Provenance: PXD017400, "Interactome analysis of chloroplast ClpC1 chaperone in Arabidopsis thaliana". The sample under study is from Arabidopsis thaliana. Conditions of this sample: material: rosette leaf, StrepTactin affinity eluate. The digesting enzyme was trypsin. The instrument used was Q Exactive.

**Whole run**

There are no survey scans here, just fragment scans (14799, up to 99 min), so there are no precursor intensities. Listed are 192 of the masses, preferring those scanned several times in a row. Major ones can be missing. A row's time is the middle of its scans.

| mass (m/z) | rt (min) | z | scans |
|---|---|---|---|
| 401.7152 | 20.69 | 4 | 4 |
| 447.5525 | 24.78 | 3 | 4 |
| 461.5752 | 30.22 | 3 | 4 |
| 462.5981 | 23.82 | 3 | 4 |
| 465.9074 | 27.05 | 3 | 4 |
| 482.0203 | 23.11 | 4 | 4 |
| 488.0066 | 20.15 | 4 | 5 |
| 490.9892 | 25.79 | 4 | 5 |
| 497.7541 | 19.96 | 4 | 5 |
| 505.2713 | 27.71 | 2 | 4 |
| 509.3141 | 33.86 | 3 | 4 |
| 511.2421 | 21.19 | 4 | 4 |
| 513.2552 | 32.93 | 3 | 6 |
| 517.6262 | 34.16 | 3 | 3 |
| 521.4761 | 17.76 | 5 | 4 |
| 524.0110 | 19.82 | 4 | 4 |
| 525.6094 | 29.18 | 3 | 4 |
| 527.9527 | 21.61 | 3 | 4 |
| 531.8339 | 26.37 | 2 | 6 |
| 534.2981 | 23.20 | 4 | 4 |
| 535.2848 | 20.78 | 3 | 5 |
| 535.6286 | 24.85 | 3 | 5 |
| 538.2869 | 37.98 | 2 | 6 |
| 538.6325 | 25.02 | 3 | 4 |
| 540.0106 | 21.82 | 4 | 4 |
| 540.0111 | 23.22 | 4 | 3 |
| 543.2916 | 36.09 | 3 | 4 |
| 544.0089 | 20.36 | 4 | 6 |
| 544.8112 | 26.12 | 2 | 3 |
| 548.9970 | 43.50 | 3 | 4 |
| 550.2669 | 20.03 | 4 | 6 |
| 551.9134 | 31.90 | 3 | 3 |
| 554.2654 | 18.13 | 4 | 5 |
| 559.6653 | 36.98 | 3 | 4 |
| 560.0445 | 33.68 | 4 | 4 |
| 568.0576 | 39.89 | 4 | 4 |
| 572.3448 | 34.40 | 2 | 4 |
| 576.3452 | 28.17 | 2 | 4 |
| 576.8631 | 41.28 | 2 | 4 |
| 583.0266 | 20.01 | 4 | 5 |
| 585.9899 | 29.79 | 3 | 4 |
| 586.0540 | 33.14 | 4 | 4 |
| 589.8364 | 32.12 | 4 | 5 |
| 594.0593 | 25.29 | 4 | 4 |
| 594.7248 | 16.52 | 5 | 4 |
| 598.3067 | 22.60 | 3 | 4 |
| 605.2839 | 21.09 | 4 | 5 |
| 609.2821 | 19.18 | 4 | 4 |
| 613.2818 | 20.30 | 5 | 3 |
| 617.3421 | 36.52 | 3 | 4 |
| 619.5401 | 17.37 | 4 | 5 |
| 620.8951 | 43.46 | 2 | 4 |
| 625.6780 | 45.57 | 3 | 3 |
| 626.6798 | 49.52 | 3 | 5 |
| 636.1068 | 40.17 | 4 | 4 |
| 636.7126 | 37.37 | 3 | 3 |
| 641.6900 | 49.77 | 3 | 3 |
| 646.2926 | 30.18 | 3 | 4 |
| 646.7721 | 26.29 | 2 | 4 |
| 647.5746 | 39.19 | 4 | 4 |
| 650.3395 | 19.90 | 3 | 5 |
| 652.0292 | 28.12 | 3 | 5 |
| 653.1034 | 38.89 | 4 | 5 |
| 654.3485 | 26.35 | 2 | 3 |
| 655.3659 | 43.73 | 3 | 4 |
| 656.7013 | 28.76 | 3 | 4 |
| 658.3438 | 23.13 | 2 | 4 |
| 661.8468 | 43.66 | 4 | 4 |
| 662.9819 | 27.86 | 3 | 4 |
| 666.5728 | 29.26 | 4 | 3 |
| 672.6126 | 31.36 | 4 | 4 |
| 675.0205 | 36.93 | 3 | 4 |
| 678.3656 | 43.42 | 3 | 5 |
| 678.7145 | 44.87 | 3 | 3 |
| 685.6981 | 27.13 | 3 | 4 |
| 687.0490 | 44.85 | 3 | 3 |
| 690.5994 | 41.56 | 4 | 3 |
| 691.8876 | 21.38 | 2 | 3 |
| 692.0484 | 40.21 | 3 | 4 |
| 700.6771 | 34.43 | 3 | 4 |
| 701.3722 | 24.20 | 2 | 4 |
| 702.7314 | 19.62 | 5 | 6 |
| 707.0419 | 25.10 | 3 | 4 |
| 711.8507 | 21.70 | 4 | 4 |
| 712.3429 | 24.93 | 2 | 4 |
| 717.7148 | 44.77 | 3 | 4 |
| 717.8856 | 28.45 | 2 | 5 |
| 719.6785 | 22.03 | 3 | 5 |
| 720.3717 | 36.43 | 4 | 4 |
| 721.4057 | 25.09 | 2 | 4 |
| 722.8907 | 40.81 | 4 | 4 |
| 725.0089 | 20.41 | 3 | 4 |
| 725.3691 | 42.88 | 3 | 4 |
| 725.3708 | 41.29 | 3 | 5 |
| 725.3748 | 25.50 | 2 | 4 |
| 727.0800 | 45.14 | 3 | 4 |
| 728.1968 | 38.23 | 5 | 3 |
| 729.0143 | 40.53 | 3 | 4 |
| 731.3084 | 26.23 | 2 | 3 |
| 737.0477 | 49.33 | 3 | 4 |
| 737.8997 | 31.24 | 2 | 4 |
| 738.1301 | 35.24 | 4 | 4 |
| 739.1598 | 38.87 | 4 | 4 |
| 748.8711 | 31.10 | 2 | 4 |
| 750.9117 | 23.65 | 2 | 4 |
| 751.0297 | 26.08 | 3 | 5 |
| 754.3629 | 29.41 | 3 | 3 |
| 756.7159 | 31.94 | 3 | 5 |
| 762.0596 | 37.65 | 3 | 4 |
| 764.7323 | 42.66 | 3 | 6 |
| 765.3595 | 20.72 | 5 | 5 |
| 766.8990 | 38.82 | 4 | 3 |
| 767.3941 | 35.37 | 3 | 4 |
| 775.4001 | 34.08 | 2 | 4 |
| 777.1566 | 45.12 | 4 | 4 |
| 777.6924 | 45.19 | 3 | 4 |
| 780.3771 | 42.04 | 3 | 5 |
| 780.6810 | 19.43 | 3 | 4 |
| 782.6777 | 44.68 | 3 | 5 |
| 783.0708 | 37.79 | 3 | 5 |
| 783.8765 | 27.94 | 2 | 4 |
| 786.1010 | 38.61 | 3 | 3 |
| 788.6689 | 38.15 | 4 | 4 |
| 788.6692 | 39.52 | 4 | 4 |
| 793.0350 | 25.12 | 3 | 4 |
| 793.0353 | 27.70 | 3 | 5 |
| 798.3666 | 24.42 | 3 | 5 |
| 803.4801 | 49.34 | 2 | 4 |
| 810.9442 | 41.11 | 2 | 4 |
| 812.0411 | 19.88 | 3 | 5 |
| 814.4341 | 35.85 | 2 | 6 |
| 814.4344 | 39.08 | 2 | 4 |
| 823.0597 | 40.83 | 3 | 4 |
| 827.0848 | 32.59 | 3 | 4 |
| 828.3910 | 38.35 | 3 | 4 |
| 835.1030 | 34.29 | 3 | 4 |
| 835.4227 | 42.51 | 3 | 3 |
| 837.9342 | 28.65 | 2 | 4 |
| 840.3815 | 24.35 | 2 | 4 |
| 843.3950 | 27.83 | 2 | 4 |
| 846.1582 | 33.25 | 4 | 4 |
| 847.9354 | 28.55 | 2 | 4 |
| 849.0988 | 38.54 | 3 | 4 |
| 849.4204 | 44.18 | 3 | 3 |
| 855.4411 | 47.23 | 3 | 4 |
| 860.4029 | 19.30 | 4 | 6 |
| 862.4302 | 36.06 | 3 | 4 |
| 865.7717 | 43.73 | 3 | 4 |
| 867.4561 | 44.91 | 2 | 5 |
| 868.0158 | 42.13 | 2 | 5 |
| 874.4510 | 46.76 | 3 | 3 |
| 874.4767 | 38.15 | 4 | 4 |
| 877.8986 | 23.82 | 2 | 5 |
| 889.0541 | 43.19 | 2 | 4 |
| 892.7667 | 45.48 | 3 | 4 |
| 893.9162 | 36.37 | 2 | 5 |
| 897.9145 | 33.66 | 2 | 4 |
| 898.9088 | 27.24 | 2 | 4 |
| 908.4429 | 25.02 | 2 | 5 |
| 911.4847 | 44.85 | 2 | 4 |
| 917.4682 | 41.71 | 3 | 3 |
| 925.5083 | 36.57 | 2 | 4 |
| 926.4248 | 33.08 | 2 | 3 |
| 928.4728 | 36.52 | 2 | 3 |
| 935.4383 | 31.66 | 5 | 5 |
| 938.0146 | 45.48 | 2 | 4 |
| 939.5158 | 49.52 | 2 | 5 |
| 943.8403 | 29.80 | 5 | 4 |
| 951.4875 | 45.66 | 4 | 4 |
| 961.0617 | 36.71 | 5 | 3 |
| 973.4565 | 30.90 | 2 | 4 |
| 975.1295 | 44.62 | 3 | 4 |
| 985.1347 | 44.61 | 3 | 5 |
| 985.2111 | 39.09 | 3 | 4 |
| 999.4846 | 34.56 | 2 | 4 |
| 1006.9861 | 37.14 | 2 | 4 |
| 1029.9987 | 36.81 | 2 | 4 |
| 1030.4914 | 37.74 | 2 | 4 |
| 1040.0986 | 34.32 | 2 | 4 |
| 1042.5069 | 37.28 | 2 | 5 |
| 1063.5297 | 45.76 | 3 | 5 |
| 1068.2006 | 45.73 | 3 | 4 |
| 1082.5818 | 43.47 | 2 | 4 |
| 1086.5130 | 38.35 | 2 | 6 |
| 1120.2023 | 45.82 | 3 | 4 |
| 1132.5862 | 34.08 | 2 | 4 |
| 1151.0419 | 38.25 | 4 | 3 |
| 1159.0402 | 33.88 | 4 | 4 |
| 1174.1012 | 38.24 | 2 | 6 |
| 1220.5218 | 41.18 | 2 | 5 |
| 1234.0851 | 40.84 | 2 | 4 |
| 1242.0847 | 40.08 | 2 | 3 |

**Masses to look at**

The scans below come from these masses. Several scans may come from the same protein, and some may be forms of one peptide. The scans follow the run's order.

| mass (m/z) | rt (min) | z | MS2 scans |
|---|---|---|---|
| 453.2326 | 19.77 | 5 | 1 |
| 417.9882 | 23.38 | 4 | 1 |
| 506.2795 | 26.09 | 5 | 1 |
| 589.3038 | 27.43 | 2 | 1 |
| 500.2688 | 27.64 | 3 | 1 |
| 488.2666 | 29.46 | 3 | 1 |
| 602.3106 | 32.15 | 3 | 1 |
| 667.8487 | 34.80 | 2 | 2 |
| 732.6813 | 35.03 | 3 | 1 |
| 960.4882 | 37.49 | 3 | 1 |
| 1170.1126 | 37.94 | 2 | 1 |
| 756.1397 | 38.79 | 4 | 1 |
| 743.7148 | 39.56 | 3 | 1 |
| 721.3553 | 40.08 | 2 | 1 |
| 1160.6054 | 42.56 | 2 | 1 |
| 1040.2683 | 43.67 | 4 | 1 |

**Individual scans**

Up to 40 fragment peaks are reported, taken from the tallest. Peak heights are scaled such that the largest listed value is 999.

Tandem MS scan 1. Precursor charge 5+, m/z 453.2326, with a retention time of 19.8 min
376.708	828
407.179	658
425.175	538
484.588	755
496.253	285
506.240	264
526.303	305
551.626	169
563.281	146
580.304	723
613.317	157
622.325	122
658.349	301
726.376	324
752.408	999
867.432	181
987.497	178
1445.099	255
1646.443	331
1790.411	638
Top candidate: HDATVSTVHAFTKDPEHITR, probability 0.90
From: Bifunctional protein FolD 1, mitochondrial (FOLD1, A2RVV7)
Peak labels:
* 752.408 = y(6)
* 376.708 = y(6)++
* 484.588 = y(12)+++
* 580.304 = y(15)+++
* 425.175 = b(4)
* 726.376 = y(12)++
* 526.303 = y(4)
* 506.240 = b(5)-H2O
* 867.432 = y(7)
* 613.317 = y(16)+++
* 622.325 = y(10)++

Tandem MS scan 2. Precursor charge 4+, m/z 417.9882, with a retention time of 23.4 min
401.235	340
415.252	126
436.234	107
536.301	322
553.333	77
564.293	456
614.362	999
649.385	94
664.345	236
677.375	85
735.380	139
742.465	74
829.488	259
Top candidate: RPFYLYSKPQITR, probability 0.99
From: Diaminopimelate decarboxylase 1, chloroplastic (LYSA1, Q949X7) (or a close relative)
Peak labels:
* 614.362 = y(5)
* 564.293 = b(4)
* 401.235 = b(3)
* 536.301 = a(4)
* 829.488 = y(7)
* 415.252 = y(7)++
* 649.385 = a(5)
* 677.375 = b(5)
* 742.465 = y(6)

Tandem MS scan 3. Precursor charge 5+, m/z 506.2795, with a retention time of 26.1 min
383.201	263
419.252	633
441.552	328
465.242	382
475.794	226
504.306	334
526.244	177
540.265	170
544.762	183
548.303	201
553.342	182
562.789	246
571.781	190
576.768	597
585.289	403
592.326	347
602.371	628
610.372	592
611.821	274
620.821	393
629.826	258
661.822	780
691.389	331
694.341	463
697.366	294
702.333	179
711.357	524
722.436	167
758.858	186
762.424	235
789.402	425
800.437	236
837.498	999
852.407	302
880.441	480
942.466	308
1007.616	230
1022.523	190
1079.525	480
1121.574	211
Top candidate: YHGLDKPGM[+15.9949]HIGVVGLGGLGHVAVK, probability 0.90
From: Cinnamyl alcohol dehydrogenase 7 (CAD7, Q02971)
Peak labels:
* 837.498 = y(9)
* 661.822 = b(12)++
* 419.252 = y(9)++
* 576.768 = b(10)++
* 610.372 = y(6)
* 711.357 = b(13)++
* 789.402 = b(15)++
* 504.306 = y(11)++
* 441.552 = b(12)+++
* 475.794 = y(10)++
* 553.342 = y(5)

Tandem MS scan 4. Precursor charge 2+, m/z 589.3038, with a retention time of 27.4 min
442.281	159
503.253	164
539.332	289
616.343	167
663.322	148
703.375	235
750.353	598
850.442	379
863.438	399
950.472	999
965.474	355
Top candidate: NLSISTSNWR, probability 0.99
From: Carbamoyl phosphate synthase small chain, chloroplastic (CARA, Q9LVW7)
Peak labels:
* 950.472 = y(8)
* 750.353 = y(6)
* 863.438 = y(7)
* 663.322 = y(5)

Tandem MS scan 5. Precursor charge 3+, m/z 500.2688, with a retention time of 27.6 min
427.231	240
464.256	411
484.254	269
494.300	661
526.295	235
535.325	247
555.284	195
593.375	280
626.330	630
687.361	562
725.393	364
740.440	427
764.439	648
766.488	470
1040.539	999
Top candidate: TFPITDVVAAHEAK, probability 0.90
From: Zinc-binding dehydrogenase, putative (Q8LBA4)
Peak labels:
* 1040.539 = y(10)
* 626.330 = y(6)
* 725.393 = y(7)
* 484.254 = y(4)
* 555.284 = y(5)

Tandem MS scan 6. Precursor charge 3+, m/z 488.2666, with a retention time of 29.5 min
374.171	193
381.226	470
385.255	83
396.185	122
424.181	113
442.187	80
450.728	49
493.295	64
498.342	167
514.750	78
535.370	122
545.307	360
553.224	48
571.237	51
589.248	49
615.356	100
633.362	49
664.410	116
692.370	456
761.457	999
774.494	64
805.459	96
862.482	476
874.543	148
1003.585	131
Top candidate: ESGSVEIPEFLKK, probability 0.90
From: Cell division protein FtsZ homolog 2-1, chloroplastic (FTSZ2-1, O82533)
Peak labels:
* 761.457 = y(6)
* 374.171 = internal-PEF
* 874.543 = y(7)
* 1003.585 = y(8)
* 664.410 = y(5)
* 615.356 = internal-PEFLK
* 493.295 = y(8)-H2O++
* 571.237 = b(6)-H2O
* 589.248 = b(6)

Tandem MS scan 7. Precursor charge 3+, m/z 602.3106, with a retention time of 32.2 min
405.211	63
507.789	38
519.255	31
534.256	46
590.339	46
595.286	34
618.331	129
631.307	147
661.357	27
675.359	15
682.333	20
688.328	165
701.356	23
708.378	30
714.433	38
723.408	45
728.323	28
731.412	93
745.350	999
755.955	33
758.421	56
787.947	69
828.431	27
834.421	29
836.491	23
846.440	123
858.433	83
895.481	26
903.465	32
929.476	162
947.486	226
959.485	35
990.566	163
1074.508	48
Top candidate: GKFDAVLDTIGGPETER, probability 0.99
From: Zinc-binding dehydrogenase, putative (Q8LBA4)
Peak labels:
* 745.350 = y(7)
* 947.486 = b(9)
* 688.328 = y(6)
* 929.476 = b(9)-H2O
* 631.307 = y(5)
* 618.331 = b(6)
* 846.440 = b(8)
* 731.412 = b(7)
* 858.433 = y(8)
* 405.211 = y(3)
* 1074.508 = y(10)
* 534.256 = y(4)
* 959.485 = y(9)
* 519.255 = b(5)
* 728.323 = y(7)-NH3
* 828.431 = b(8)-H2O

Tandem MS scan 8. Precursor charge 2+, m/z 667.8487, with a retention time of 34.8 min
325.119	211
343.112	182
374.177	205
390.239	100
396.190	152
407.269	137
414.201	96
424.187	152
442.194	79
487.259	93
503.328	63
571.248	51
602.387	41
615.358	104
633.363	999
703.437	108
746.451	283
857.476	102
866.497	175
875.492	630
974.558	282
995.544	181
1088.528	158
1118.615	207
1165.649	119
Compared with scan 6, this peptide measures about 128.10 Da lighter. Shifted by that mass: that scan's y(6) to 633.363 (y(5) here), y(7) to 746.451 (y(6) here), y(8) to 875.492 (y(7) here).
Top candidate: ESGSVEIPEFLK, probability 0.99
From: Cell division protein FtsZ homolog 2-1, chloroplastic (FTSZ2-1, O82533)
Peak labels:
* 633.363 = y(5)
* 875.492 = y(7)
* 746.451 = y(6)
* 974.558 = y(8)
* 1118.615 = y(10)
* 407.269 = y(3)
* 615.358 = y(5)-H2O
* 857.476 = y(7)-H2O
* 390.239 = y(3)-NH3
* 487.259 = internal-IPEF
* 442.194 = b(5)-H2O

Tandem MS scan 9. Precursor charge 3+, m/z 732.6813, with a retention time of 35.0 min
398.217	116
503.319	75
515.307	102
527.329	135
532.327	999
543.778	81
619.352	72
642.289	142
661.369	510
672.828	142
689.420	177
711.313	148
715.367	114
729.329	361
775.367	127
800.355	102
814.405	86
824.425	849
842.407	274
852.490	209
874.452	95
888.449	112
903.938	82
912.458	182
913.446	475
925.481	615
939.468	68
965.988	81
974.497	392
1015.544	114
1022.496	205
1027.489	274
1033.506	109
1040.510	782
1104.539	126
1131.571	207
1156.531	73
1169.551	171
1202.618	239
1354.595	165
Top candidate: LFHDESLANEDTYEPFLR, probability 0.99
From: V-type proton ATPase subunit H (VHA-H, Q9LX65)
Peak labels:
* 532.327 = y(4)
* 1040.510 = y(8)
* 925.481 = y(7)
* 661.369 = y(5)
* 913.446 = b(8)
* 729.329 = b(6)
* 1027.489 = b(9)
* 842.407 = b(7)
* 1022.496 = y(8)-H2O
* 1169.551 = y(9)
* 1354.595 = b(12)-H2O
* 711.313 = b(6)-H2O
* 642.289 = b(5)
* 398.217 = b(3)
* 1156.531 = b(10)

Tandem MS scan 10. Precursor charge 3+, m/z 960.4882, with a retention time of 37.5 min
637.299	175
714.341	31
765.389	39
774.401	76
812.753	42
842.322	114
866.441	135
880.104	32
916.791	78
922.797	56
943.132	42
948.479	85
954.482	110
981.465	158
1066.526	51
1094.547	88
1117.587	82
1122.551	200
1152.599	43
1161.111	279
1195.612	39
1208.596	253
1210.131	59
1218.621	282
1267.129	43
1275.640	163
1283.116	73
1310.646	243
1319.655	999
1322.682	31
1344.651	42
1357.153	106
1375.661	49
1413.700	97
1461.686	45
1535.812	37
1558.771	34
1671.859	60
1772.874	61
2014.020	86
Top candidate: QGVEKMDGPPKFLMLNLNEIESSFR, probability 0.60
From: hypothetical protein (AT9943_LOCUS7936, A0A7G2E9Q5), if the peptide is right
Peak labels:
* 1208.596 = y(10)
* 981.465 = y(8)
* 954.482 = prec-H2O+++
* 1094.547 = y(9)
* 774.401 = y(13)-H2O++
* 1671.859 = b(15)
* 1344.651 = b(24)-NH3++
* 1558.771 = b(14)

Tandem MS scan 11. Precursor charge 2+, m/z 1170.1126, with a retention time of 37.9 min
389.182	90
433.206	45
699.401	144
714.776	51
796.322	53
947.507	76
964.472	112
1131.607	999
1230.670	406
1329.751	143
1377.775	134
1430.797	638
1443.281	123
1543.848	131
Top candidate: LSSYGC[+57.0215]QITVVPSTFPAAEALK, probability 0.90
From: Carbamoyl phosphate synthase small chain, chloroplastic (CARA, Q9LVW7)
Peak labels:
* 1131.607 = y(11)
* 1430.797 = y(14)
* 1230.670 = y(12)
* 699.401 = y(7)
* 1329.751 = y(13)
* 1543.848 = y(15)
* 947.507 = y(9)
* 796.322 = b(7)
* 433.206 = b(4)-H2O

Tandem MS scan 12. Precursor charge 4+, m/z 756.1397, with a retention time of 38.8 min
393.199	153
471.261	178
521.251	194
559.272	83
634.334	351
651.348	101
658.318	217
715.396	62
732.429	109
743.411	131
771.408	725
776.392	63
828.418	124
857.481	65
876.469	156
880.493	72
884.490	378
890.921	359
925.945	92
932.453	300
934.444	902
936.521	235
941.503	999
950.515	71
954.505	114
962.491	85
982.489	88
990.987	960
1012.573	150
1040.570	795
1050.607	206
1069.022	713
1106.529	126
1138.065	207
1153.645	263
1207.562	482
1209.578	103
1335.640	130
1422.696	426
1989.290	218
Top candidate: LREDGSLIGVLSTEQSKTDDELLQMSR with an M+1 precursor, probability 0.99
From: Carbamoyl phosphate synthase small chain, chloroplastic (CARA, Q9LVW7)
Peak labels:
* 941.503 = b(9)
* 990.987 = y(17)++
* 934.444 = y(16)++
* 1040.570 = b(10)
* 771.408 = b(7)
* 1069.022 = y(19)++
* 1207.562 = y(10)
* 1422.696 = y(12)
* 884.490 = b(8)
* 890.921 = y(15)++
* 634.334 = y(5)
* 1153.645 = b(11)
* 658.318 = b(6)
* 521.251 = y(4)
* 471.261 = b(9)++
* 876.469 = y(7)
* 393.199 = y(3)
* 743.411 = a(7)
* 1335.640 = y(11)
* 1106.529 = y(9)

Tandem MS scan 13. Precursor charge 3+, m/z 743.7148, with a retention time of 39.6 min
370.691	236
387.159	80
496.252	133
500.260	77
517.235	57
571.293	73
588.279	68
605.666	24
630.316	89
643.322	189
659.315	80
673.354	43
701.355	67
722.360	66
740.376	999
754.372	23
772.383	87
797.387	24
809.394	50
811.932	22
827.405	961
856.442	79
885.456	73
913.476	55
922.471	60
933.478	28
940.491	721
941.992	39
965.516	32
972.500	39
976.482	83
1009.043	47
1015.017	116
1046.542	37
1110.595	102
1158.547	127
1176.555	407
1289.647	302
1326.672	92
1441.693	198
Top candidate: EAFGLAAKDESGILSPFSFSR, probability 0.99
From: Cinnamyl alcohol dehydrogenase 7 (CAD7, Q02971)
Peak labels:
* 740.376 = y(6)
* 827.405 = y(7)
* 940.491 = y(8)
* 1176.555 = b(12)
* 1289.647 = b(13)
* 370.691 = y(6)++
* 1441.693 = y(13)
* 643.322 = y(5)
* 496.252 = y(4)
* 1158.547 = b(12)-H2O
* 1015.017 = y(19)++
* 1110.595 = y(10)
* 1326.672 = y(12)
* 856.442 = y(16)++
* 571.293 = b(6)-H2O
* 885.456 = b(9)-H2O
* 722.360 = y(6)-H2O
* 922.471 = y(8)-H2O
* 809.394 = y(7)-H2O

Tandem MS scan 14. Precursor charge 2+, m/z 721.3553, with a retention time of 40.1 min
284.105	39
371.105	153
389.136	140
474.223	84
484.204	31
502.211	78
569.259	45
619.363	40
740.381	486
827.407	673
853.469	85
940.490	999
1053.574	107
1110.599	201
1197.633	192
Compared with scan 13, this peptide measures about 787.43 Da lighter. Recurring here: that scan's y(6), y(7), y(8) and y(10). Moved by the same mass: that scan's b(12) to 389.136 (b(4) here), b(13) to 502.211 (b(5) here).
Top candidate: DESGILSPFSFSR, probability 0.99
From: Cinnamyl alcohol dehydrogenase 7 (CAD7, Q02971)
Peak labels:
* 940.490 = y(8)
* 827.407 = y(7)
* 740.381 = y(6)
* 1110.599 = y(10)
* 1197.633 = y(11)
* 389.136 = b(4)
* 1053.574 = y(9)
* 474.223 = a(5)
* 502.211 = b(5)
* 484.204 = b(5)-H2O

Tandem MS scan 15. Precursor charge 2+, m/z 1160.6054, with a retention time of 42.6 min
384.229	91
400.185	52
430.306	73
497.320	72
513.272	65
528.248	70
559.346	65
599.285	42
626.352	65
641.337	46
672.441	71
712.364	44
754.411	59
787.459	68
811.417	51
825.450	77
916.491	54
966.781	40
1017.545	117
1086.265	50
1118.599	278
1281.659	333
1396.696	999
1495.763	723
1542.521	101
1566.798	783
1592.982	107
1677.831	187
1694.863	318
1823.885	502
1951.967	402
Top candidate: ILAAGAEQAVDYTTEDIELAVK, probability 0.99
From: Zinc-binding dehydrogenase, putative (Q8LBA4)
Peak labels:
* 1396.696 = y(12)
* 1566.798 = y(14)
* 1495.763 = y(13)
* 1823.885 = y(16)
* 1951.967 = y(18)
* 1281.659 = y(11)
* 1694.863 = y(15)
* 1118.599 = y(10)
* 1677.831 = y(15)-NH3
* 1017.545 = y(9)
* 825.450 = b(9)
* 430.306 = y(4)
* 672.441 = y(6)
* 787.459 = y(7)
* 626.352 = b(7)
* 559.346 = y(5)
* 754.411 = b(8)
* 916.491 = y(8)
* 400.185 = internal-AEQA
* 641.337 = y(11)++

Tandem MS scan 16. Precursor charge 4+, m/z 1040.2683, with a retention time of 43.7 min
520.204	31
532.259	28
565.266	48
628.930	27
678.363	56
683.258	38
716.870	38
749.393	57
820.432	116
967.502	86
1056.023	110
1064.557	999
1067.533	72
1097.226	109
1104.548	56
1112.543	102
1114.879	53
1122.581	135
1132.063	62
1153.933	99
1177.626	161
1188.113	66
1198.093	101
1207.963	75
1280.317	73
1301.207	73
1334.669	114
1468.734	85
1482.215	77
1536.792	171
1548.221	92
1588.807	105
Top candidate: GTYTDYGILSEDELTEKPSSISHVEASAIPFAALTAW[+31.9898]R, probability 0.35
From: Zinc-binding dehydrogenase, putative (Q8LBA4), if the peptide is right
Peak labels:
* 1064.557 = y(9)
* 1177.626 = y(10)
* 820.432 = y(7)
* 967.502 = y(8)
* 1482.215 = b(28)-H2O++
* 749.393 = y(6)
* 678.363 = y(5)
* 565.266 = y(4)
* 683.258 = b(6)-H2O
* 520.204 = b(5)-H2O

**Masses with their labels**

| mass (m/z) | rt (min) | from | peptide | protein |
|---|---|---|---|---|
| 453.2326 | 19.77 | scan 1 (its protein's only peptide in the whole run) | HDATVSTVHAFTKDPEHITR | FOLD1 (rests on one peptide) |
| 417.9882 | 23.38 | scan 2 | RPFYLYSKPQITR | LYSA1 (or a close relative) |
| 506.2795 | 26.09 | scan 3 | YHGLDKPGM[+15.9949]HIGVVGLGGLGHVAVK | CAD7 |
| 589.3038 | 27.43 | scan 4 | NLSISTSNWR | CARA |
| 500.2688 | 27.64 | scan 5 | TFPITDVVAAHEAK | Zinc-binding dehydrogenase, putative (Q8LBA4) |
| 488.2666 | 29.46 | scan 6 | ESGSVEIPEFLKK | FTSZ2-1 |
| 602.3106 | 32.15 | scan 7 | GKFDAVLDTIGGPETER | Zinc-binding dehydrogenase, putative (Q8LBA4) |
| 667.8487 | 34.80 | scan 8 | ESGSVEIPEFLK | FTSZ2-1 |
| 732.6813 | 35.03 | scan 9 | LFHDESLANEDTYEPFLR | VHA-H |
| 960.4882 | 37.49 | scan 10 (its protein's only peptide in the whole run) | QGVEKMDGPPKFLMLNLNEIESSFR (uncertain) | hypothetical protein (A0A7G2E9Q5), if the peptide is right (rests on one peptide) |
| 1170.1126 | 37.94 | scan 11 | LSSYGC[+57.0215]QITVVPSTFPAAEALK | CARA |
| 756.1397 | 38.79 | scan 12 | LREDGSLIGVLSTEQSKTDDELLQMSR with an M+1 precursor | CARA |
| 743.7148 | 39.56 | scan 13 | EAFGLAAKDESGILSPFSFSR | CAD7 |
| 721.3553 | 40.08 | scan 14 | DESGILSPFSFSR | CAD7 |
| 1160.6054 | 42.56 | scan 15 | ILAAGAEQAVDYTTEDIELAVK | Zinc-binding dehydrogenase, putative (Q8LBA4) |
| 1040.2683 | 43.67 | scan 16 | GTYTDYGILSEDELTEKPSSISHVEASAIPFAALTAW[+31.9898]R (only a guess) | Zinc-binding dehydrogenase, putative (Q8LBA4), if the peptide is right |

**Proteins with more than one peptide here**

- Scans 3, 13 and 14: 3 peptides of Cinnamyl alcohol dehydrogenase 7 (CAD7, Q02971). These scans cover residues 8-28 and 173-197 of its 357 residues.
- Scans 4, 11 and 12: 3 peptides of Carbamoyl phosphate synthase small chain, chloroplastic (CARA, Q9LVW7). These scans cover residues 137-146, 175-201 and 259-280 of its 430 residues.
- Scans 5, 7 and 15: 3 peptides of Zinc-binding dehydrogenase, putative (Q8LBA4). These scans cover residues 217-255 and 340-353 of its 366 residues. Scan 16 may belong here too.
- Scans 6 and 8: 2 peptides of Cell division protein FtsZ homolog 2-1, chloroplastic (FTSZ2-1, O82533). These scans cover residues 457-469 of its 478 residues.